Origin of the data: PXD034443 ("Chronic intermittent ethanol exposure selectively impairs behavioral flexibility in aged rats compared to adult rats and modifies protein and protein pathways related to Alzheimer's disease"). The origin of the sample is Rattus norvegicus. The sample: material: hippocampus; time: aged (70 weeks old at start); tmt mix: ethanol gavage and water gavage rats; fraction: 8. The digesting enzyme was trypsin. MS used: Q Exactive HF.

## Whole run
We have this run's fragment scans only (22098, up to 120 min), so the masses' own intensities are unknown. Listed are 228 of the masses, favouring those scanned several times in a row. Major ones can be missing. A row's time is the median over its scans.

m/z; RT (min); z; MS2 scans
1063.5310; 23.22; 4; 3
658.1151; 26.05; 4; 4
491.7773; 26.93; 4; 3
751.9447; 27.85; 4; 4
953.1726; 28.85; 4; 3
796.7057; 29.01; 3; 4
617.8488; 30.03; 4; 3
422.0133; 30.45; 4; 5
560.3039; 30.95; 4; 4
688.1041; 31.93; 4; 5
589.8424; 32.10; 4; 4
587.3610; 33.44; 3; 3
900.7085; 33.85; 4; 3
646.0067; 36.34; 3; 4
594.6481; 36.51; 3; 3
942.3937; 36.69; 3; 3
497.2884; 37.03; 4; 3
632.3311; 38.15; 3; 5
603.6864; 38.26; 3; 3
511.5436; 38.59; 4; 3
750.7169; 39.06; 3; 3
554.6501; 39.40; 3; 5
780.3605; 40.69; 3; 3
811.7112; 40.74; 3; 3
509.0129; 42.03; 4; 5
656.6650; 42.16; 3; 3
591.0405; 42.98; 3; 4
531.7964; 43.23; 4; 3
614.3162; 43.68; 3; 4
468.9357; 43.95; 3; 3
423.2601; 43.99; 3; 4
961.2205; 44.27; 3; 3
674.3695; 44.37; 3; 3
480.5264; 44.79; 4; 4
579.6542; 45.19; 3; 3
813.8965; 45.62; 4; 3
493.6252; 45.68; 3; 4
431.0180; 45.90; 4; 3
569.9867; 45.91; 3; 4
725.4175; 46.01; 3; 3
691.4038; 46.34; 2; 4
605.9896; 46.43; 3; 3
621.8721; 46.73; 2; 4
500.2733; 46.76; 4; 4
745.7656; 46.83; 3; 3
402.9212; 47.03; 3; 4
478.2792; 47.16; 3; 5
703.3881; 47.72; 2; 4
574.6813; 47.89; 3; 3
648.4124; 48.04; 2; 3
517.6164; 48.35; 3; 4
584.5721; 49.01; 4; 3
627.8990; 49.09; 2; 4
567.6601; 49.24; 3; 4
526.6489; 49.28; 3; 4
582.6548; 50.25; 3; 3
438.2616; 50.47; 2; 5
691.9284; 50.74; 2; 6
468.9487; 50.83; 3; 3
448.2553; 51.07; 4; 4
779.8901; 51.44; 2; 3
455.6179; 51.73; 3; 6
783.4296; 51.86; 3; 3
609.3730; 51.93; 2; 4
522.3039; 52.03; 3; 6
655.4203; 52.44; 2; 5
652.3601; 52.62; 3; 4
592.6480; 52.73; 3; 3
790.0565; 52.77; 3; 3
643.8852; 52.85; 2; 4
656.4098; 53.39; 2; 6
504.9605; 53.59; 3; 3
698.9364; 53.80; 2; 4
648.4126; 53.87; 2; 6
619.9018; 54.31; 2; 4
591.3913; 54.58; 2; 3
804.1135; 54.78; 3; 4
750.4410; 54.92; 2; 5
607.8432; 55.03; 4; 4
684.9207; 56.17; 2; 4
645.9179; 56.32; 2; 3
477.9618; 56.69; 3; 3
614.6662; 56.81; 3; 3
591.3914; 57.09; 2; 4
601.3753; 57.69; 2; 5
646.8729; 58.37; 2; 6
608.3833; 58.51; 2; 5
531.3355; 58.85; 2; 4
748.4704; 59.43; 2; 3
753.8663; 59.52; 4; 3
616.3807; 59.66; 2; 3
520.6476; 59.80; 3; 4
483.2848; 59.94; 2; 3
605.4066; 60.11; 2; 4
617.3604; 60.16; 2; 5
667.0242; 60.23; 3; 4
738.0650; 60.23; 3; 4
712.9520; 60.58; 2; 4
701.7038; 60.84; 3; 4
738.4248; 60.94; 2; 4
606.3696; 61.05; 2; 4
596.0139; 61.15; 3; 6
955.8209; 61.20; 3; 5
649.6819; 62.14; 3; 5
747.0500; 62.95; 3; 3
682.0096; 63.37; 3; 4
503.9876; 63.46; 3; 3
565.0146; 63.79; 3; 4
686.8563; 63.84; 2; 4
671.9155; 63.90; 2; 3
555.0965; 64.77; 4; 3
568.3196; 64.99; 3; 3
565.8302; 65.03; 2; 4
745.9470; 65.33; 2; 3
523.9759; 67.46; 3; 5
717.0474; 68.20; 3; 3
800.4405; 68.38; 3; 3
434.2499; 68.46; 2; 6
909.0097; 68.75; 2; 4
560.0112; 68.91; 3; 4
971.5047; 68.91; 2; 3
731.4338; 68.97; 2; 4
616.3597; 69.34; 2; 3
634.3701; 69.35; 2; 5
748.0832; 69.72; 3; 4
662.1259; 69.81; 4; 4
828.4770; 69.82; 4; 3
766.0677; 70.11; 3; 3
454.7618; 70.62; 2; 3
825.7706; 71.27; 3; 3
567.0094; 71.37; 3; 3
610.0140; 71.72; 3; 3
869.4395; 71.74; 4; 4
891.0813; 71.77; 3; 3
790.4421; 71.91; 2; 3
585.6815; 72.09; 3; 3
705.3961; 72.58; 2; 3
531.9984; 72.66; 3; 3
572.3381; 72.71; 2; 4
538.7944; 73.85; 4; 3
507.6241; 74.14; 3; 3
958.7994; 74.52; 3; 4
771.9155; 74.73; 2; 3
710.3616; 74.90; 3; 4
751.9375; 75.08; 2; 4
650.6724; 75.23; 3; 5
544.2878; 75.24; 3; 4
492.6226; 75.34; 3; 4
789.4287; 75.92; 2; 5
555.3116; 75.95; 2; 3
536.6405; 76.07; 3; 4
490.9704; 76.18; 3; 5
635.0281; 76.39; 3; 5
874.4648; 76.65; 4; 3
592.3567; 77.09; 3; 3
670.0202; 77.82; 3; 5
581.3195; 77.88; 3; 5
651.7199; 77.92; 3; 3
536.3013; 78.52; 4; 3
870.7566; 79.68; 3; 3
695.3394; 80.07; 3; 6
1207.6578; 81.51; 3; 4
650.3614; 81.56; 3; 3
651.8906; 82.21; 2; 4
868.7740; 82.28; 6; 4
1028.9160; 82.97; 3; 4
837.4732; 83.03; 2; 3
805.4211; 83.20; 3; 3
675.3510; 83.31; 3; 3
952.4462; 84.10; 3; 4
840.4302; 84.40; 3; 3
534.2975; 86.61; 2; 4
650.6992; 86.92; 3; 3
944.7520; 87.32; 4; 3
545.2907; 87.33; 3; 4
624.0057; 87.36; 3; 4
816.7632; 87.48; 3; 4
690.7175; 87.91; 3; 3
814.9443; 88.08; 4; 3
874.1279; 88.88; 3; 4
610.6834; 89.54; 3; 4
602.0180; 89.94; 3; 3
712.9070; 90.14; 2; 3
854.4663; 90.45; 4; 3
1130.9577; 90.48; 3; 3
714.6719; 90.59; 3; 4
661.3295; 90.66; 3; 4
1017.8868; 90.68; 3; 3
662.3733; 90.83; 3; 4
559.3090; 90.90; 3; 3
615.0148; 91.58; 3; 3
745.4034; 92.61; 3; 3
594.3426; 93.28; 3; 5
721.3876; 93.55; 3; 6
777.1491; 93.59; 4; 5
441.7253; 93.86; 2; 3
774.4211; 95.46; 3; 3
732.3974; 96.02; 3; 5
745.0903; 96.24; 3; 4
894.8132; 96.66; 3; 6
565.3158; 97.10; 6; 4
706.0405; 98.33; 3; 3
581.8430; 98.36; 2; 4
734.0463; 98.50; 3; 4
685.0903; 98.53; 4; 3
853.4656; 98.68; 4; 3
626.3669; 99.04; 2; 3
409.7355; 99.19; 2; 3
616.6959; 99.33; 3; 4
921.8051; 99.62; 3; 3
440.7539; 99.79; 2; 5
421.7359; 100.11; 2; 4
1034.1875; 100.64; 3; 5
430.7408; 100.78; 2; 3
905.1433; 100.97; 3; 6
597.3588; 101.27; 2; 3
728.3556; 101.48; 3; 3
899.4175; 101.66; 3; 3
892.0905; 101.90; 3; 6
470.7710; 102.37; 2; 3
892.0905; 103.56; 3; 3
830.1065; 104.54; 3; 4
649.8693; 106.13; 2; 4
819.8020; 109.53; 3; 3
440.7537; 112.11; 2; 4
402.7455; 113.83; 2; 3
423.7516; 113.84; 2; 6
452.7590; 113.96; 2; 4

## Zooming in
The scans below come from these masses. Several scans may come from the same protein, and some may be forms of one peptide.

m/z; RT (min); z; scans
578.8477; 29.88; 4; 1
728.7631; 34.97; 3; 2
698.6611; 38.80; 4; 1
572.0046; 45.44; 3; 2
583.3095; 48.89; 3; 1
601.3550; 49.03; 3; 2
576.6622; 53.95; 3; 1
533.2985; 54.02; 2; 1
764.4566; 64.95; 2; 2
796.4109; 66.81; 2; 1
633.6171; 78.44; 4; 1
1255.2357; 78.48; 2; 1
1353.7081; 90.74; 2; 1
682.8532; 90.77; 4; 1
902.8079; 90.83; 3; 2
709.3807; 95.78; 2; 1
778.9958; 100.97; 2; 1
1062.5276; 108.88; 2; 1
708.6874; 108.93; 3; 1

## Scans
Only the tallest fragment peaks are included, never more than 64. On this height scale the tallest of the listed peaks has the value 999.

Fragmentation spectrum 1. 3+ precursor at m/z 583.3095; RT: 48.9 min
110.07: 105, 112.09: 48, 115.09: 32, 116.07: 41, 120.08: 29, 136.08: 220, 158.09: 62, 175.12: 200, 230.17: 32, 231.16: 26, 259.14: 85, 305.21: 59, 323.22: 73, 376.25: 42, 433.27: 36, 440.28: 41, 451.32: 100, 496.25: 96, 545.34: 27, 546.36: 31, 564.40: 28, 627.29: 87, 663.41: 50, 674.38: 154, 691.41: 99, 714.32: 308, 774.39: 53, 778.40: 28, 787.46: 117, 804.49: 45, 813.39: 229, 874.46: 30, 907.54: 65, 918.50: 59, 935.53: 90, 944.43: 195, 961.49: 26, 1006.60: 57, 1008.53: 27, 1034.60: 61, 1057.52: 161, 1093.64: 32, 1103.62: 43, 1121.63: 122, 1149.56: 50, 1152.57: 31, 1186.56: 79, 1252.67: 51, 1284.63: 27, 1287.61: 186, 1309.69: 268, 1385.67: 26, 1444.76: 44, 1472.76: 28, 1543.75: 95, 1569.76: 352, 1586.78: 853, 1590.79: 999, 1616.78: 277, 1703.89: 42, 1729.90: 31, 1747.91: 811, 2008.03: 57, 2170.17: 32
Annotation: imm(R-NH3) at 112.09, imm(Y) at 136.08, y1-NH3 at 158.09, y1 at 175.12, b1²⁺ at 231.16, y2-NH3 at 259.14, intact tag at 305.21, y4 at 496.25, b2-NH3 at 545.34, y5 at 627.29, a3 at 663.41, b3-NH3 at 674.38, b3 at 691.41, y6 at 714.32, b11-H2O²⁺ at 778.40, b4-NH3 at 787.46, b4 at 804.49, y7 at 813.39, p²⁺ at 874.46, a5 at 907.54, b5-NH3 at 918.50, b5 at 935.53, y8 at 944.43, a6 at 1006.60, b6 at 1034.60, y9 at 1057.52, a7 at 1093.64, b7-H2O at 1103.62, b7 at 1121.63, y10 at 1186.56, b8 at 1252.67, y11 at 1287.61, b9 at 1309.69, a10 at 1444.76, b10 at 1472.76, p at 1747.91
Proposed sequence: [TMTpro]-RTELMVSMGYTR
How sure: very high
Protein: Serine/threonine-protein kinase MARK2 (Mark2, O08679)

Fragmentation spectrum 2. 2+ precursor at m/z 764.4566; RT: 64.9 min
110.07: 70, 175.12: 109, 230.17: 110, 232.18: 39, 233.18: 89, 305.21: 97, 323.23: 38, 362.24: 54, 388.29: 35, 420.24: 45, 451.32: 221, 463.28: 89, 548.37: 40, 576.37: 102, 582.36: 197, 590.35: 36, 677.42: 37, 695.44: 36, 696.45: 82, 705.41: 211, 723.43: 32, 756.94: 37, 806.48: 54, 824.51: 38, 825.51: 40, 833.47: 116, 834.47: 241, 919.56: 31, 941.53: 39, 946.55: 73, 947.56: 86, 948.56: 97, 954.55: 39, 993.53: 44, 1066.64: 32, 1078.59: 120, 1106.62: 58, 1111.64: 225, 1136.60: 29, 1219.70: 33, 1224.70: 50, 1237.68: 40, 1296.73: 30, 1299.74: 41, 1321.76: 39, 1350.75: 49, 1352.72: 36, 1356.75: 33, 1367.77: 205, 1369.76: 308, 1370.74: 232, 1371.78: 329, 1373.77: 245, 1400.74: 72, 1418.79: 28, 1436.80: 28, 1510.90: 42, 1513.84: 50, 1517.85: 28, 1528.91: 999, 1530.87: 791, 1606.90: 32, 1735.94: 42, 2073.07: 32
Annotation: intact tag at 305.21, b1 at 362.24, y1 at 451.32, b2 at 463.28, a3 at 548.37, b3 at 576.37, y2 at 582.36, a4 at 677.42, y3 at 695.44, b4 at 705.41, y4-NH3 at 806.48, b5 at 833.47, b6 at 946.55, b6 isotope at 947.56, b6 2nd isotope at 948.56
Proposed sequence: [TMTpro]-GTLEQIMK[TMTpro]
How sure: very high
Protein: Serine/threonine-protein kinase MARK2 (Mark2, O08679) (or a close relative)

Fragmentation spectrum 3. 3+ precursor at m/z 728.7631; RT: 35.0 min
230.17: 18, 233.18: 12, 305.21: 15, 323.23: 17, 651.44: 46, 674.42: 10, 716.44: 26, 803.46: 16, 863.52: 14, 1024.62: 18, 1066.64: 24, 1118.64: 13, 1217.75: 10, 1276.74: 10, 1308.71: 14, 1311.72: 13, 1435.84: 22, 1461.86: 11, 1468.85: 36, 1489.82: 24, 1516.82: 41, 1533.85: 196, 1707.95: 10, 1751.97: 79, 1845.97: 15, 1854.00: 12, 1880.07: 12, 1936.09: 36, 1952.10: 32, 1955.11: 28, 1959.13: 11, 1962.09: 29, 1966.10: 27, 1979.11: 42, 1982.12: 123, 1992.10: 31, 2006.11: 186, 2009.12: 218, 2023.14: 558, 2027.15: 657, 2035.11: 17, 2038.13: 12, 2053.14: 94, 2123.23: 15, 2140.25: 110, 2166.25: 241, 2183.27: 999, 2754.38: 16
Annotation: intact tag at 305.21, y3 at 651.44, b4 at 716.44, y5 at 863.52, b7 at 1066.64, y8 at 1118.64, y11 at 1468.85, b12-NH3 at 1516.82, b12 at 1533.85
Proposed sequence: [TMTpro]-GPTRPPRPGTPDLSK[TMTpro]
How sure: high
Protein: WD repeat-containing protein 7 (Wdr7, Q9ERH3)

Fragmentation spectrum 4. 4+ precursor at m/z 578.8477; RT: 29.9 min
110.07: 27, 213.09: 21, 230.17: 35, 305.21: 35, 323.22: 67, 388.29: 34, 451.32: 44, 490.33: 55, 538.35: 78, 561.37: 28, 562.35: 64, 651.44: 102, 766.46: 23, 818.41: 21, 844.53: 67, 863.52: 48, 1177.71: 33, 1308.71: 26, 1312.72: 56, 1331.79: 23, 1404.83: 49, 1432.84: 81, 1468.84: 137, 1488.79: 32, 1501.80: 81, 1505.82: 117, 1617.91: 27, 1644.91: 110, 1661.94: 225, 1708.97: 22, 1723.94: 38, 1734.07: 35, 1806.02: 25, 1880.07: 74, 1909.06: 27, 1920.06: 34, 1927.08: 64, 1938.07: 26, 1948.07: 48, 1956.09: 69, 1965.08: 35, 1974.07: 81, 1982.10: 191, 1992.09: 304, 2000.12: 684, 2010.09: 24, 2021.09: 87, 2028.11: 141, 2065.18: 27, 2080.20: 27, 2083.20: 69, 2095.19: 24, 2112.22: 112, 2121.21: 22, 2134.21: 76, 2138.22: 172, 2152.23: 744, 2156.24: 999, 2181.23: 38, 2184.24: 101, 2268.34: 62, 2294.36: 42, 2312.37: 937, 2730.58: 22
Compared with scan 3, this peptide measures about 128.09 Da heavier. Shared peaks include scan 3's y3, y5 and y11. Shifted by that mass: that scan's b4 to 844.53 (b5 here), b12 to 1661.94 (b13 here).
Annotation: intact tag at 305.21, y1 at 451.32, b2 at 490.33, y2 at 538.35, y3 at 651.44, y4 at 766.46, b5 at 844.53, y5 at 863.52, b8-NH3 at 1177.71, b10-NH3 at 1331.79, b11-NH3 at 1432.84, y11 at 1468.84, b13-NH3 at 1644.91, b13 at 1661.94, y13-NH3 at 1708.97, y14-NH3 at 1806.02, y15 at 1880.07, p at 2312.37
Proposed sequence: [TMTpro]-KGPTRPPRPGTPDLSK[TMTpro]
How sure: high
Lower-ranked matches: K[TMTpro]GPTRPPRPGTPDLSK[TMTpro] [very low]
The fragments leave the site open.
Protein: WD repeat-containing protein 7 (Wdr7, Q9ERH3)

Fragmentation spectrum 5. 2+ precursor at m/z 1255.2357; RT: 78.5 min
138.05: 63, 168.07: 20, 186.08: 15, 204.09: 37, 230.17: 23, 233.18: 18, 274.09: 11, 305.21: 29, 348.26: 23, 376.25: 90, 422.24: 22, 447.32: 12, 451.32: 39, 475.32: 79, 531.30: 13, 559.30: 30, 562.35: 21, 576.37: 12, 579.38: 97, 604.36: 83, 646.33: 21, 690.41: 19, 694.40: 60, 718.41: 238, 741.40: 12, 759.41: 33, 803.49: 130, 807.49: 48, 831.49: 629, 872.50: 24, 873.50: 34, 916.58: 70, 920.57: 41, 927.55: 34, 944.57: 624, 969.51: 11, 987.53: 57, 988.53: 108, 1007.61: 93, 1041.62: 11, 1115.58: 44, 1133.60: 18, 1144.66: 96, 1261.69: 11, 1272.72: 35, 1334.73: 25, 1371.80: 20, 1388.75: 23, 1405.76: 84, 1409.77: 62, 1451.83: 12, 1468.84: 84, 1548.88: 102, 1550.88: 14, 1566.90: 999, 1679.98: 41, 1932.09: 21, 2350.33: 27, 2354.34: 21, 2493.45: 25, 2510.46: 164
Annotation: intact tag at 305.21, a1 at 348.26, b1 at 376.25, internal PPVQ at 422.24, a2 at 447.32, y1 at 451.32, b2 at 475.32, internal PPVQH at 559.30, y2-NH3 at 562.35, a3 at 576.37, y2 at 579.38, b3 at 604.36, internal PPVQHS at 646.33, a4 at 690.41, y3 at 694.40, b4 at 718.41, a5 at 803.49, y4 at 807.49, b5 at 831.49, a6 at 916.58, y5 at 920.57, b6-NH3 at 927.55, b6 at 944.57, y6 at 1007.61, b7 at 1041.62, y7 at 1144.66, y8 at 1272.72, y9 at 1371.80, y10-NH3 at 1451.83, y10 at 1468.84, y11-NH3 at 1548.88
Proposed sequence: [TMTpro]-AVENLIPPVQHSLLDQK[TMTpro]
How sure: very high
Protein: WD repeat-containing protein 7 (Wdr7, Q9ERH3)

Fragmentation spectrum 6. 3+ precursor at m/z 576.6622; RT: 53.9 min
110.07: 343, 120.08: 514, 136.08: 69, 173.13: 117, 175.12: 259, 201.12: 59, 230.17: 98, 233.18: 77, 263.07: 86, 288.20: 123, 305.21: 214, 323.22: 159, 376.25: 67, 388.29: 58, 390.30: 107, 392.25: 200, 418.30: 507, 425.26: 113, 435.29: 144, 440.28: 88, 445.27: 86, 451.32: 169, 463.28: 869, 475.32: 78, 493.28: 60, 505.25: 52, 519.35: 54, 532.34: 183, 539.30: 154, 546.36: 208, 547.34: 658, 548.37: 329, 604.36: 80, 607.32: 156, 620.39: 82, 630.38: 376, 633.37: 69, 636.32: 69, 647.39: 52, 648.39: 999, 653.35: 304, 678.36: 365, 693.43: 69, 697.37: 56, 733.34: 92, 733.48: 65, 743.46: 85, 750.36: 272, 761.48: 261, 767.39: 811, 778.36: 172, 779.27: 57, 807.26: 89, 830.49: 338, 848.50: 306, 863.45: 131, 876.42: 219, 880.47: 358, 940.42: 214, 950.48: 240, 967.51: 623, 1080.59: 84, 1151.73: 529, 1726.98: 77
Annotation: imm(H) at 110.07, internal LS-CO at 173.13, y1 at 175.12, internal LS at 201.12, y2 at 288.20, intact tag at 305.21, a1 at 390.30, b1 at 418.30, y3 at 425.26, a2 at 519.35, y4 at 539.30, b2 at 547.34, a3 at 620.39, b3-H2O at 630.38, y5-NH3 at 636.32, b3 at 648.39, y5 at 653.35, a4 at 733.48, b4-H2O at 743.46, y6-NH3 at 750.36, b4 at 761.48, y6 at 767.39, b5-H2O at 830.49, b5 at 848.50, y7-NH3 at 863.45, y7 at 880.47, y8-NH3 at 950.48, y8 at 967.51, y9 at 1080.59
Proposed sequence: [TMTpro]-LETLSLNNNHLR
How sure: very high
Protein: Leucine-rich repeat-containing protein 57 (Lrrc57, Q5FVI3)

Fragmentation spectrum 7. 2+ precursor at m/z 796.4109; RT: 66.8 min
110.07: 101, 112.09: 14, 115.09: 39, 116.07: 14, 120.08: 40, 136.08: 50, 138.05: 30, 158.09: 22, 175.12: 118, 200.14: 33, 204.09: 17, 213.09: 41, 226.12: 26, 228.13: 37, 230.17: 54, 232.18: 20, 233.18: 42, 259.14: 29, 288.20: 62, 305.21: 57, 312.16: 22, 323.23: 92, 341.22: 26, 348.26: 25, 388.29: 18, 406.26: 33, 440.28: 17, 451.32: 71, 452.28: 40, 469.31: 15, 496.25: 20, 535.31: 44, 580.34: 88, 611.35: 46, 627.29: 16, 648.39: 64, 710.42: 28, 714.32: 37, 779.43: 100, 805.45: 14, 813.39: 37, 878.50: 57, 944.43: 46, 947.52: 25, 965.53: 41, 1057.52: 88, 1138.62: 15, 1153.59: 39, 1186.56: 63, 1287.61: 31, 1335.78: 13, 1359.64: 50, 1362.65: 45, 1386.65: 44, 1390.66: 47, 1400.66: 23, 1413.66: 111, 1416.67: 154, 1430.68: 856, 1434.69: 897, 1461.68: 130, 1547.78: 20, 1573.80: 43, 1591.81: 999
Against scan 1, this peptide measures about 156.10 Da lighter. The peaks in common include that scan's y1, y4, y5, y6, y7, y8, y9 and y10. Moved by the same mass: that scan's b3 to 535.31 (b2 here), b4 to 648.39 (b3 here), b5 to 779.43 (b4 here), b6 to 878.50 (b5 here), b7 to 965.53 (b6 here).
Annotation: imm(R-NH3) at 112.09, imm(Y) at 136.08, y1-NH3 at 158.09, y1 at 175.12, y2-NH3 at 259.14, intact tag at 305.21, b1 at 406.26, y4 at 496.25, b2 at 535.31, y5 at 627.29, b3 at 648.39, y6 at 714.32, b4 at 779.43, y7 at 813.39, b5 at 878.50, y8 at 944.43, b6-H2O at 947.52, b6 at 965.53, y9 at 1057.52, b8 at 1153.59, y10 at 1186.56, p at 1591.81
Proposed sequence: [TMTpro]-TELMVSMGYTR
How sure: very high
Protein: Serine/threonine-protein kinase MARK2 (Mark2, O08679)

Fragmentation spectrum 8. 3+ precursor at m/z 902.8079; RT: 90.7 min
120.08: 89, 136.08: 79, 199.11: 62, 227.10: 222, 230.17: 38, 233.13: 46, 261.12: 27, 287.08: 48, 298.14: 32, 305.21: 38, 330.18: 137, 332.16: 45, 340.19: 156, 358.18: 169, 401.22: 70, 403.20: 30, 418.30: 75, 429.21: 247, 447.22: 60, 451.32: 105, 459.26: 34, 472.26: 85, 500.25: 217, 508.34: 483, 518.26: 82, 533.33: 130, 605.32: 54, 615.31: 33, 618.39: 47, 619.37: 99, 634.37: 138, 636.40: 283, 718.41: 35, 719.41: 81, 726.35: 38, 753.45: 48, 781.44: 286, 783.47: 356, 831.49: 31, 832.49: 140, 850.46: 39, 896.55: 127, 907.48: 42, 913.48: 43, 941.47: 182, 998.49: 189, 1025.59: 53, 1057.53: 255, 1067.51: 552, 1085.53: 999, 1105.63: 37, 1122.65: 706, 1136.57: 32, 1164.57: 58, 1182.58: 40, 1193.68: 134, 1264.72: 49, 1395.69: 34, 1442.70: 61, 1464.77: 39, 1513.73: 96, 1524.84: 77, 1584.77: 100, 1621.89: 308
Annotation: imm(F) at 120.08, imm(Y) at 136.08, internal PE-CO at 199.11, internal PE at 227.10, internal PY-CO at 233.13, internal PY at 261.12, internal APE at 298.14, intact tag at 305.21, internal PYA at 332.16, internal PEL at 340.19, internal PPY at 358.18, internal PYAA at 403.20, b1 at 418.30, internal PPYA at 429.21, y1 at 451.32, internal PPYAA at 500.25, y2 at 508.34, internal ELFQ at 518.26, b2 at 533.33, internal PELFQ at 615.31, y3-H2O at 618.39, y3-NH3 at 619.37, b3 at 634.37, y3 at 636.40, a4 at 753.45, b4 at 781.44, y4 at 783.47, y5 at 896.55, a5 at 913.48, b5 at 941.47, b6 at 998.49, y6 at 1025.59, a7 at 1057.53, b7-H2O at 1067.51, b7 at 1085.53, y7-NH3 at 1105.63, y7 at 1122.65, b8-H2O at 1164.57, b8 at 1182.58, y8 at 1193.68, y9 at 1264.72, b10 at 1442.70, b11 at 1513.73, y11 at 1524.84, b12 at 1584.77, y12 at 1621.89
Proposed sequence: [TMTpro]-LDTFC[Carbamidomethyl]GSPPYAAPELFQGK[TMTpro]
How sure: very high
Protein: Serine/threonine-protein kinase MARK2 (Mark2, O08679) (or a close relative)

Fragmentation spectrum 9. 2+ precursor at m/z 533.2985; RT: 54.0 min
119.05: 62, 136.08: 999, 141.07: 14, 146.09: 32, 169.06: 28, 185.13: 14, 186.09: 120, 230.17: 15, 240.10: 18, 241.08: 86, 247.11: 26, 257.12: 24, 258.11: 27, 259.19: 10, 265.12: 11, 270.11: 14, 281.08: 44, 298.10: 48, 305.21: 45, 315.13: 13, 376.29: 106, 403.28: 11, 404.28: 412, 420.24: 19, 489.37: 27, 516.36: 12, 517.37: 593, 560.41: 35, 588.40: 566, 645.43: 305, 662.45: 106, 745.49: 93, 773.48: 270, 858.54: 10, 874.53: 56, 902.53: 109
Annotation: nothing assigned
Proposed sequence: no reliable match

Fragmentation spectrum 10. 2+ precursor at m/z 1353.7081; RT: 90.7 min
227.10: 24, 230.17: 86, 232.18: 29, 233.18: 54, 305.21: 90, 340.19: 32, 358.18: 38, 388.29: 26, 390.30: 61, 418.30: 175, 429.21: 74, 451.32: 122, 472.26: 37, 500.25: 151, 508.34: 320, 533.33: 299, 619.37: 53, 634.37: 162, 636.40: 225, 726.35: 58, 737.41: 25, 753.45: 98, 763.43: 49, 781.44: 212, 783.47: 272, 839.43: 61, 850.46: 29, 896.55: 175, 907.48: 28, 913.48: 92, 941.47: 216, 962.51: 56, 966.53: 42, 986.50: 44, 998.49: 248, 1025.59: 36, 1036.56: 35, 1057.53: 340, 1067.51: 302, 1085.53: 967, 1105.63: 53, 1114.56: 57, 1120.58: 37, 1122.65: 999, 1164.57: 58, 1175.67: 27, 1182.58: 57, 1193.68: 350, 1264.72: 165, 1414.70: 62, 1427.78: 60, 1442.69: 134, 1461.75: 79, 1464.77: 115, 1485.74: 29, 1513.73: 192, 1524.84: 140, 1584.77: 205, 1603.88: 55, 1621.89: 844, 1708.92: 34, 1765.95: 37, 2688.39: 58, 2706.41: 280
The same neutral mass as scan 8, at another charge and at about the same time. Shared peaks include that scan's y4, y5, y6, y7, y8, y9, y11 and y12.
Annotation: internal PE at 227.10, intact tag at 305.21, internal PEL at 340.19, internal PPY at 358.18, a1 at 390.30, b1 at 418.30, internal PPYA at 429.21, y1 at 451.32, internal PPYAA at 500.25, y2 at 508.34, b2 at 533.33, y3-NH3 at 619.37, b3 at 634.37, y3 at 636.40, a4 at 753.45, b4-H2O at 763.43, b4 at 781.44, y4 at 783.47, y5 at 896.55, a5 at 913.48, b5 at 941.47, b6 at 998.49, y6 at 1025.59, a7 at 1057.53, b7-H2O at 1067.51, b7 at 1085.53, y7-NH3 at 1105.63, y7 at 1122.65, b8-H2O at 1164.57, y8-H2O at 1175.67, b8 at 1182.58, y8 at 1193.68, y9 at 1264.72, a10 at 1414.70, y10 at 1427.78, b10 at 1442.69, a11 at 1485.74, b11 at 1513.73, y11 at 1524.84, b12 at 1584.77, y12-H2O at 1603.88, y12 at 1621.89, y13 at 1708.92, y14 at 1765.95, p at 2706.41
Proposed sequence: [TMTpro]-LDTFC[Carbamidomethyl]GSPPYAAPELFQGK[TMTpro]
How sure: very high
Protein: Serine/threonine-protein kinase MARK2 (Mark2, O08679) (or a close relative)

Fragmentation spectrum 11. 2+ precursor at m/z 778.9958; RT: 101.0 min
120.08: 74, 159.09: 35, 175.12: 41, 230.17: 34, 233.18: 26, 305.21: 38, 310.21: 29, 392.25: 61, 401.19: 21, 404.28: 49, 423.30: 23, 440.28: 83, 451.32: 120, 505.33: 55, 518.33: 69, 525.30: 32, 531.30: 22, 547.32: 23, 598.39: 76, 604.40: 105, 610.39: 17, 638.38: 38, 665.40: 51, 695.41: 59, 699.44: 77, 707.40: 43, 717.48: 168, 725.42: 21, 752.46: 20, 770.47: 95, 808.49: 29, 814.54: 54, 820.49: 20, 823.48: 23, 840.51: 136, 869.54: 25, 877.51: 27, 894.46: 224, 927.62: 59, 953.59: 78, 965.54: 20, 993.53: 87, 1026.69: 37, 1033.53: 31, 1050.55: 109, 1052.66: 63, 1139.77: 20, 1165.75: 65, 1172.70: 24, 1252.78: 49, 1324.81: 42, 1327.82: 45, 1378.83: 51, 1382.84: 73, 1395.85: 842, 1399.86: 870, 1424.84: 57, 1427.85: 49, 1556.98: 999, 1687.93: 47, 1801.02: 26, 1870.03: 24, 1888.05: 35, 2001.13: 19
Annotation: imm(W) at 159.09, y1 at 175.12, intact tag at 305.21, internal VLP at 310.21, b1 at 392.25, y3-NH3 at 401.19, internal LVLP at 423.30, b2 at 505.33, y9-NH3²⁺ at 518.33, y4 at 531.30, b3 at 604.40, b4 at 717.48, b5 at 814.54, y7-NH3 at 823.48, y7 at 840.51, b6 at 927.62, y8 at 953.59, b7 at 1026.69, y9 at 1052.66, b8 at 1139.77, y10 at 1165.75, p at 1556.98
Proposed sequence: [TMTpro]-SLVLPIVLWGR
How sure: very high
Protein: WD repeat-containing protein 7 (Wdr7, Q9ERH3)

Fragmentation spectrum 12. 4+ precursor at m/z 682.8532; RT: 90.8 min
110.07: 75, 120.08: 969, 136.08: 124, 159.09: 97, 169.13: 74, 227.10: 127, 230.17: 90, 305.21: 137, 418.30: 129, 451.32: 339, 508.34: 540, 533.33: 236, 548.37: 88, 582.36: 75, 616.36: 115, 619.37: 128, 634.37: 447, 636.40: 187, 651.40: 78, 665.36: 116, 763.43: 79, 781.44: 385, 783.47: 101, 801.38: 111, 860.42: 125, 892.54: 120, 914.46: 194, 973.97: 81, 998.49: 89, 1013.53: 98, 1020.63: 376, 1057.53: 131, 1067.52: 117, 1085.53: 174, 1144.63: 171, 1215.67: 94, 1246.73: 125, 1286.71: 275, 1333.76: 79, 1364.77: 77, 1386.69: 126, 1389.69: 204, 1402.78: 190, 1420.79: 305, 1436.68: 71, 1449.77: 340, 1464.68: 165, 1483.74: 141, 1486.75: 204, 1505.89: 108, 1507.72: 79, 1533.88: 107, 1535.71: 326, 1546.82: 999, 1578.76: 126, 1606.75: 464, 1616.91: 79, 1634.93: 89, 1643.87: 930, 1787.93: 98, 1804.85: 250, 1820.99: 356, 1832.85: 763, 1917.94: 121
Compared with scan 8, the neutral mass is about 21.98 Da heavier. Shared peaks include that scan's b3, b4, b6, b7, y1, y2, y3 and y4. Shifted by that mass: that scan's y7 to 1144.63, y8 to 1215.67, y9 to 1286.71, y11 to 1546.82, y12 to 1643.87.
Annotation: imm(F) at 120.08, imm(Y) at 136.08, intact tag at 305.21, b1 at 418.30, y1 at 451.32, y2 at 508.34, b2 at 533.33, b3-H2O at 616.36, y3-NH3 at 619.37, b3 at 634.37, y3 at 636.40, b4-H2O at 763.43, b4 at 781.44, y4 at 783.47, b6 at 998.49, a7 at 1057.53, b7-H2O at 1067.52, b7 at 1085.53, y7 at 1144.63, y8 at 1215.67, y9 at 1286.71, y10 at 1449.77, y11 at 1546.82, y12 at 1643.87, y14 at 1787.93, a14 at 1804.85, b14 at 1832.85
Proposed sequence: [TMTpro]-LDTFC[Carbamidomethyl]GSPPYAAPELFQGK[TMTpro] with a sodium ion in place of a proton (+21.982 Da) (unlocalised)
How sure: high
Protein: Serine/threonine-protein kinase MARK2 (Mark2, O08679) (or a close relative)

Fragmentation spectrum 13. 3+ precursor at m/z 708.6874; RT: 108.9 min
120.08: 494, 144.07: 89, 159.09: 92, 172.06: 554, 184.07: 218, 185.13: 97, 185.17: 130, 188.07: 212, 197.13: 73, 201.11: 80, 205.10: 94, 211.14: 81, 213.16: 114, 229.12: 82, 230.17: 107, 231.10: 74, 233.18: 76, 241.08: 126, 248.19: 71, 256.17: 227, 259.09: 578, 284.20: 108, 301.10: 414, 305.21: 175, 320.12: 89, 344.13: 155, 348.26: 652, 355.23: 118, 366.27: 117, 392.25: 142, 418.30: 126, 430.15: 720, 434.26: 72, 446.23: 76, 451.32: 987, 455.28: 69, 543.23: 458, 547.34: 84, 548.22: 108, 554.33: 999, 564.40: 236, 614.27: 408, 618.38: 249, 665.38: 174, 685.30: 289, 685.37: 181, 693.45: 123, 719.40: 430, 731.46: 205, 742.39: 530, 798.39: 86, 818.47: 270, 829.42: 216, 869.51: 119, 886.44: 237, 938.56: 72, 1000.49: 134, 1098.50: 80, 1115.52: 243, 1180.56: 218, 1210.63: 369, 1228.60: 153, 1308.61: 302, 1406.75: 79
Annotation: imm(W) at 159.09, y1 at 205.10, intact tag at 305.21, y2 at 320.12, b1 at 418.30, y4 at 548.22, b3 at 719.40, b4 at 818.47, b7 at 1180.56
Proposed sequence: [TMTpro]-LWDVSC[Carbamidomethyl]DLLGLPMDW
How sure: high
Protein: RCG62303, isoform CRA_b (rCG_62303, A6HCG8)

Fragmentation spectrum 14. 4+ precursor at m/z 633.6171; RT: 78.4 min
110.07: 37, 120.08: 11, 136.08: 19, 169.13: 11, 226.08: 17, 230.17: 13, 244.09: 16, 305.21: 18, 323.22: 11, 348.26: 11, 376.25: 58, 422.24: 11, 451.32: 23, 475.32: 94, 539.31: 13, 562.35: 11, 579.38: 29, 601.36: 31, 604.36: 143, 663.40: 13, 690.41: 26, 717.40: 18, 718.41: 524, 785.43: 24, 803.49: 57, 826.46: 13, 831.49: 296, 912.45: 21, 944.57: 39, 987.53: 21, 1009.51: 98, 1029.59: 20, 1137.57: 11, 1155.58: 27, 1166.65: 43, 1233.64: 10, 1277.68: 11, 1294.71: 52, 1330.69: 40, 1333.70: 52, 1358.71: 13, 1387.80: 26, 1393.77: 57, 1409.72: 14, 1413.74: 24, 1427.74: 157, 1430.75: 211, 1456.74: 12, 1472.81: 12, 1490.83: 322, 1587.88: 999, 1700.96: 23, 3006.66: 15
Compared with scan 5, the neutral mass is about 21.98 Da heavier. Recurring here: that scan's b1, b2, b3, b4, b5, b6, y1 and y2. Moved by the same mass: scan 5's y6 to 1029.59, y7 to 1166.65, y8 to 1294.71, y9 to 1393.77, y10 to 1490.83.
Annotation: imm(H) at 110.07, internal EN-H2O at 226.08, internal EN at 244.09, intact tag at 305.21, a1 at 348.26, b1 at 376.25, internal PPVQ at 422.24, y1 at 451.32, b2 at 475.32, y2-NH3 at 562.35, y2 at 579.38, b3 at 604.36, a4 at 690.41, b4 at 718.41, y11-H2O²⁺ at 785.43, a5 at 803.49, b5 at 831.49, b6 at 944.57, y6 at 1029.59, y7 at 1166.65, y8-NH3 at 1277.68, y8 at 1294.71, y9 at 1393.77, y10-H2O at 1472.81, y10 at 1490.83, y11 at 1587.88, y12 at 1700.96
Proposed sequence: [TMTpro]-AVENLIPPVQHSLLDQK[TMTpro] plus a sodium ion in place of a proton (+21.982 Da), site not determined
How sure: high
Protein: WD repeat-containing protein 7 (Wdr7, Q9ERH3)

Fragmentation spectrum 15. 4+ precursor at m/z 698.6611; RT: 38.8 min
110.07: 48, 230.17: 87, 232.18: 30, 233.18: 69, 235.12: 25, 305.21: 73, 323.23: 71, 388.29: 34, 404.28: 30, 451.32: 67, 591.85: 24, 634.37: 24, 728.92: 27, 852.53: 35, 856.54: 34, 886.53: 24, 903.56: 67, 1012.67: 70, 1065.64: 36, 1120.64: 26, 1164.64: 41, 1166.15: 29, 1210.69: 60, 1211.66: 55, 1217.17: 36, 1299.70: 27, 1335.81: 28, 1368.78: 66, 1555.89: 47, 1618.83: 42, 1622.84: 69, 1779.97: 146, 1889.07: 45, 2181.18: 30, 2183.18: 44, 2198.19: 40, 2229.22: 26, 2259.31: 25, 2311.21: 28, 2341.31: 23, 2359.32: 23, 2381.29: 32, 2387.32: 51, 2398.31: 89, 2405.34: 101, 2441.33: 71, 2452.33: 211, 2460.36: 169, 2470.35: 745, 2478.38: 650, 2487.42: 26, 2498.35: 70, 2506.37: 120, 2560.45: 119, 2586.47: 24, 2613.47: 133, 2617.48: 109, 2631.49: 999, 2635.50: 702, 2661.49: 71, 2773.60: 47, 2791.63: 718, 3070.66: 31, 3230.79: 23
Annotation: imm(H) at 110.07, intact tag at 305.21, b1 at 404.28, y1 at 451.32, b3 at 634.37, y9²⁺ at 728.92, b5-NH3 at 886.53, b5 at 903.56, y3 at 1012.67, b7-NH3 at 1120.64, b9 at 1335.81, y10 at 1555.89, b15 at 1779.97, y13 at 1889.07, y16 at 2259.31, b17 at 2341.31, p at 2791.63
Proposed sequence: [TMTpro]-VETLRPHVVGGGGTDK[TMTpro]EK[TMTpro]
How sure: high
Protein: Serine/threonine-protein kinase MARK2 (Mark2, O08679)

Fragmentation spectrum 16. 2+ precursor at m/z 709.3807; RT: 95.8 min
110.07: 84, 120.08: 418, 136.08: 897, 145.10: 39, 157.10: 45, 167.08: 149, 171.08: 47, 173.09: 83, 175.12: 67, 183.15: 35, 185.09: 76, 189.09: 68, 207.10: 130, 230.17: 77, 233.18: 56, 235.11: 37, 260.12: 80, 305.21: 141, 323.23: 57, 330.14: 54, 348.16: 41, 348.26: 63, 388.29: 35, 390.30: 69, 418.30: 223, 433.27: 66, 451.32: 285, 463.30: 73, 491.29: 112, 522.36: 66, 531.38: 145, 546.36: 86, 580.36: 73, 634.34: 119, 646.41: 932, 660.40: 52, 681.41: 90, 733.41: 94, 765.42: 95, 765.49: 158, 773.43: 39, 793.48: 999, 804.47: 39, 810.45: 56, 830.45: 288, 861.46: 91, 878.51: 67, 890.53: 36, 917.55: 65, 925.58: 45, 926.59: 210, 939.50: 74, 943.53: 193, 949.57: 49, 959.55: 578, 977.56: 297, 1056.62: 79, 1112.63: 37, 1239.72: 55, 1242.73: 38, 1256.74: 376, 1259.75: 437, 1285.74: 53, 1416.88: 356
Annotation: imm(F) at 120.08, imm(Y) at 136.08, internal AT-CO at 145.10, internal PS-CO at 157.10, internal PS-H2O at 167.08, internal AT at 173.09, internal PS at 185.09, y2-H2O at 189.09, y2 at 207.10, internal YA at 235.11, y3-H2O at 260.12, intact tag at 305.21, internal PSY-H2O at 330.14, internal PSY at 348.16, a1 at 390.30, b1 at 418.30, b2 at 531.38, b3 at 646.41, a4 at 765.49, b4 at 793.48, b5 at 890.53, a6 at 949.57, b6-H2O at 959.55, b6 at 977.56
Proposed sequence: [TMTpro]-LIDFPSYATS
How sure: very high
Protein: NADH-ubiquinone oxidoreductase chain 5 (Mt-nd5, P11661)

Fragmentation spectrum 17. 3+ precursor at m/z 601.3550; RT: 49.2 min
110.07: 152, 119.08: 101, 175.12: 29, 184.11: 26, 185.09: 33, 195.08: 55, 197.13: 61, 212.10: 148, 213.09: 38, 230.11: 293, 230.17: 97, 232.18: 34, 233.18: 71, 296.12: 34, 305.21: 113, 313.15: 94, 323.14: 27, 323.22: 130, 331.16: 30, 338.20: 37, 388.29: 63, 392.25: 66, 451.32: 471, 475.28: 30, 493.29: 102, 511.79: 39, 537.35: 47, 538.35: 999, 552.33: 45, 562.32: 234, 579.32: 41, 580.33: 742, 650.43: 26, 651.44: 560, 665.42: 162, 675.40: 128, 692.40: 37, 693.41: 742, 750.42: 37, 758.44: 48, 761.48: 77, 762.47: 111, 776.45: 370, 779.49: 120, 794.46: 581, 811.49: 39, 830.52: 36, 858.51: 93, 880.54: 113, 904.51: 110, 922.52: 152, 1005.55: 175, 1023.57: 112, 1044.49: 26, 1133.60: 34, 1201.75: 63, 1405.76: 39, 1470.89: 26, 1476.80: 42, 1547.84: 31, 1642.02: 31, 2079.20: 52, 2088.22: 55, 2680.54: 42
Annotation: internal TQ-H2O at 212.10, internal TQ at 230.11, intact tag at 305.21, internal TQT-H2O at 313.15, internal TQT at 331.16, b1 at 392.25, y1 at 451.32, b2-H2O at 475.28, b2 at 493.29, y2 at 538.35, a3 at 552.33, b3-H2O at 562.32, b3 at 580.33, y3 at 651.44, a4 at 665.42, b4-H2O at 675.40, b4 at 693.41, y4-H2O at 761.48, y4-NH3 at 762.47, b5-H2O at 776.45, y4 at 779.49, b5 at 794.46, y5 at 880.54, b6-H2O at 904.51, b6 at 922.52, b7-H2O at 1005.55, b7 at 1023.57, b8-H2O at 1133.60
Proposed sequence: [TMTpro]-STSITQTQLSK[TMTpro]
How sure: very high
Protein: NADH-ubiquinone oxidoreductase chain 5 (Mt-nd5, P11661)

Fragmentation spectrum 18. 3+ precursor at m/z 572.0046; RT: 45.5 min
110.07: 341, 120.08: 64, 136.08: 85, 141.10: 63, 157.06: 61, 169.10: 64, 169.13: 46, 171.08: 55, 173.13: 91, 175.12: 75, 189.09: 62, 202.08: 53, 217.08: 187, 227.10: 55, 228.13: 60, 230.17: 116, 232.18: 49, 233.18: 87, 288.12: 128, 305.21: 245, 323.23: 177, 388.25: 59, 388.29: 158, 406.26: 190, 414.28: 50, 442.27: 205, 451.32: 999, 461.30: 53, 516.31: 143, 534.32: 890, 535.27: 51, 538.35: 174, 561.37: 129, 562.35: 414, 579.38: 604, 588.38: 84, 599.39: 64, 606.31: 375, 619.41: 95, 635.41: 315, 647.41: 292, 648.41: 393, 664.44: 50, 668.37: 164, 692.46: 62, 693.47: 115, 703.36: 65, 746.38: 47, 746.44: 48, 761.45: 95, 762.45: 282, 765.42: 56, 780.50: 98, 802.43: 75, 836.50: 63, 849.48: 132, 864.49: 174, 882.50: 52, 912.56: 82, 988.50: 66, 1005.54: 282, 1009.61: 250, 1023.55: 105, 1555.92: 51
Annotation: intact tag at 305.21, b1 at 406.26, y1 at 451.32, b2-H2O at 516.31, b2 at 534.32, y2-H2O at 561.37, y2-NH3 at 562.35, y2 at 579.38, a3 at 619.41, b3 at 647.41, y3 at 692.46, b4 at 761.45
Proposed sequence: [TMTpro]-TQLNSSSLQK[TMTpro]
How sure: very high
Protein: Serine/threonine-protein kinase MARK2 (Mark2, O08679)

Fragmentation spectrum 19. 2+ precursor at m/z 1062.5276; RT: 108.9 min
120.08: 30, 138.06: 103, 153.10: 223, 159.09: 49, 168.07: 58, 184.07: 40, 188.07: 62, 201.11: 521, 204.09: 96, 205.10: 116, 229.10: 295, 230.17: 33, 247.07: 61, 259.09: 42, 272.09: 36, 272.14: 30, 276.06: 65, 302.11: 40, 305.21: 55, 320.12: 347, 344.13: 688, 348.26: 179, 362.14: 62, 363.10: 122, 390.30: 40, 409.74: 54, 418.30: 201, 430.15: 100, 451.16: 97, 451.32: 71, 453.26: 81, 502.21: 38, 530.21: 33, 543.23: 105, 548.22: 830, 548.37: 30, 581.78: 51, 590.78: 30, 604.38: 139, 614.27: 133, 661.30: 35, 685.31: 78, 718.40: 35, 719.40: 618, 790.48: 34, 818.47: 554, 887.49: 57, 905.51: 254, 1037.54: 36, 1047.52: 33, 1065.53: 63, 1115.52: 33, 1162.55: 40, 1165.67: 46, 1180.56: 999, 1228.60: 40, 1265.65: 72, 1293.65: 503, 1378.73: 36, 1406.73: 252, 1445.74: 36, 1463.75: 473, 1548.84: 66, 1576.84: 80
Same neutral mass as scan 13, at another charge and at about the same time. The peaks in common include scan 13's b1, b3, b4, b7, y1, y2 and y4.
Annotation: imm(W) at 159.09, internal PM-CO at 201.11, y1 at 205.10, internal PM at 229.10, internal MD at 247.07, internal C[Carbamidomethyl]D at 276.06, y2-H2O at 302.11, intact tag at 305.21, y2 at 320.12, internal PMD at 344.13, internal SC[Carbamidomethyl]D at 363.10, a1 at 390.30, b1 at 418.30, y3 at 451.16, y4-H2O at 530.21, y4 at 548.22, b2 at 604.38, y5 at 661.30, b3 at 719.40, a4 at 790.48, b4 at 818.47, b5-H2O at 887.49, b5 at 905.51, a6 at 1037.54, b6-H2O at 1047.52, b6 at 1065.53, b7-H2O at 1162.55, b7 at 1180.56, a8 at 1265.65, b8 at 1293.65, a9 at 1378.73, b9 at 1406.73, b10-H2O at 1445.74, b10 at 1463.75, a11 at 1548.84, b11 at 1576.84
Proposed sequence: [TMTpro]-LWDVSC[Carbamidomethyl]DLLGLPMDW
How sure: very high
Protein: RCG62303, isoform CRA_b (rCG_62303, A6HCG8)

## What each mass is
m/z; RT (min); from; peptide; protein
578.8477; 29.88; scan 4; [TMTpro]-KGPTRPPRPGTPDLSK[TMTpro] (site uncertain); Wdr7
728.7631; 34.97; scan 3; [TMTpro]-GPTRPPRPGTPDLSK[TMTpro]; Wdr7
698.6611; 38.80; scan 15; [TMTpro]-VETLRPHVVGGGGTDK[TMTpro]EK[TMTpro]; Mark2
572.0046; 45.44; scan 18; [TMTpro]-TQLNSSSLQK[TMTpro]; Mark2
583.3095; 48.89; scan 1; [TMTpro]-RTELMVSMGYTR; Mark2
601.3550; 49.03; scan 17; [TMTpro]-STSITQTQLSK[TMTpro]; Mt-nd5
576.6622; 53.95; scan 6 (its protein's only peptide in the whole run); [TMTpro]-LETLSLNNNHLR; Lrrc57 (rests on one peptide)
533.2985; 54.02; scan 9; not assigned; -
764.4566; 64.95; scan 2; [TMTpro]-GTLEQIMK[TMTpro]; Mark2 (or a close relative)
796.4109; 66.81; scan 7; [TMTpro]-TELMVSMGYTR; Mark2
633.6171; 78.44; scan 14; [TMTpro]-AVENLIPPVQHSLLDQK[TMTpro] + a sodium ion in place of a proton (+21.982 Da) (site open); Wdr7
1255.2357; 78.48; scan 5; [TMTpro]-AVENLIPPVQHSLLDQK[TMTpro]; Wdr7
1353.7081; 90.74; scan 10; [TMTpro]-LDTFC[Carbamidomethyl]GSPPYAAPELFQGK[TMTpro]; Mark2 (or a close relative)
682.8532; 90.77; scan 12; [TMTpro]-LDTFC[Carbamidomethyl]GSPPYAAPELFQGK[TMTpro] + a sodium ion in place of a proton (+21.982 Da) (site open); Mark2 (or a close relative)
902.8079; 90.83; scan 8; [TMTpro]-LDTFC[Carbamidomethyl]GSPPYAAPELFQGK[TMTpro]; Mark2 (or a close relative)
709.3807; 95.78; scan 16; [TMTpro]-LIDFPSYATS; Mt-nd5
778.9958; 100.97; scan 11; [TMTpro]-SLVLPIVLWGR; Wdr7
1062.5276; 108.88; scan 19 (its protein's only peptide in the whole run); [TMTpro]-LWDVSC[Carbamidomethyl]DLLGLPMDW; RCG62303, isoform CRA_b (A6HCG8) (rests on one peptide)
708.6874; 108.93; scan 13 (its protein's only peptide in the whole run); [TMTpro]-LWDVSC[Carbamidomethyl]DLLGLPMDW; RCG62303, isoform CRA_b (A6HCG8) (rests on one peptide)

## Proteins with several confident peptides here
- Scans 1, 2, 7, 8, 10, 12, 15 and 18: 6 peptides of Serine/threonine-protein kinase MARK2 (Mark2, O08679). These scans cover residues 87-96, 206-224, 293-300, 328-339 and 599-616 of its 722 residues. 2 of the peptides could also come from a close relative.
- Scans 3, 4, 5, 11 and 14: 4 peptides of WD repeat-containing protein 7 (Wdr7, Q9ERH3). These scans cover residues 5-15, 303-319 and 916-931 of its 1488 residues.
- Scans 16 and 17: 2 peptides of NADH-ubiquinone oxidoreductase chain 5 (Mt-nd5, P11661). These scans cover residues 29-38 and 564-574 of its 609 residues.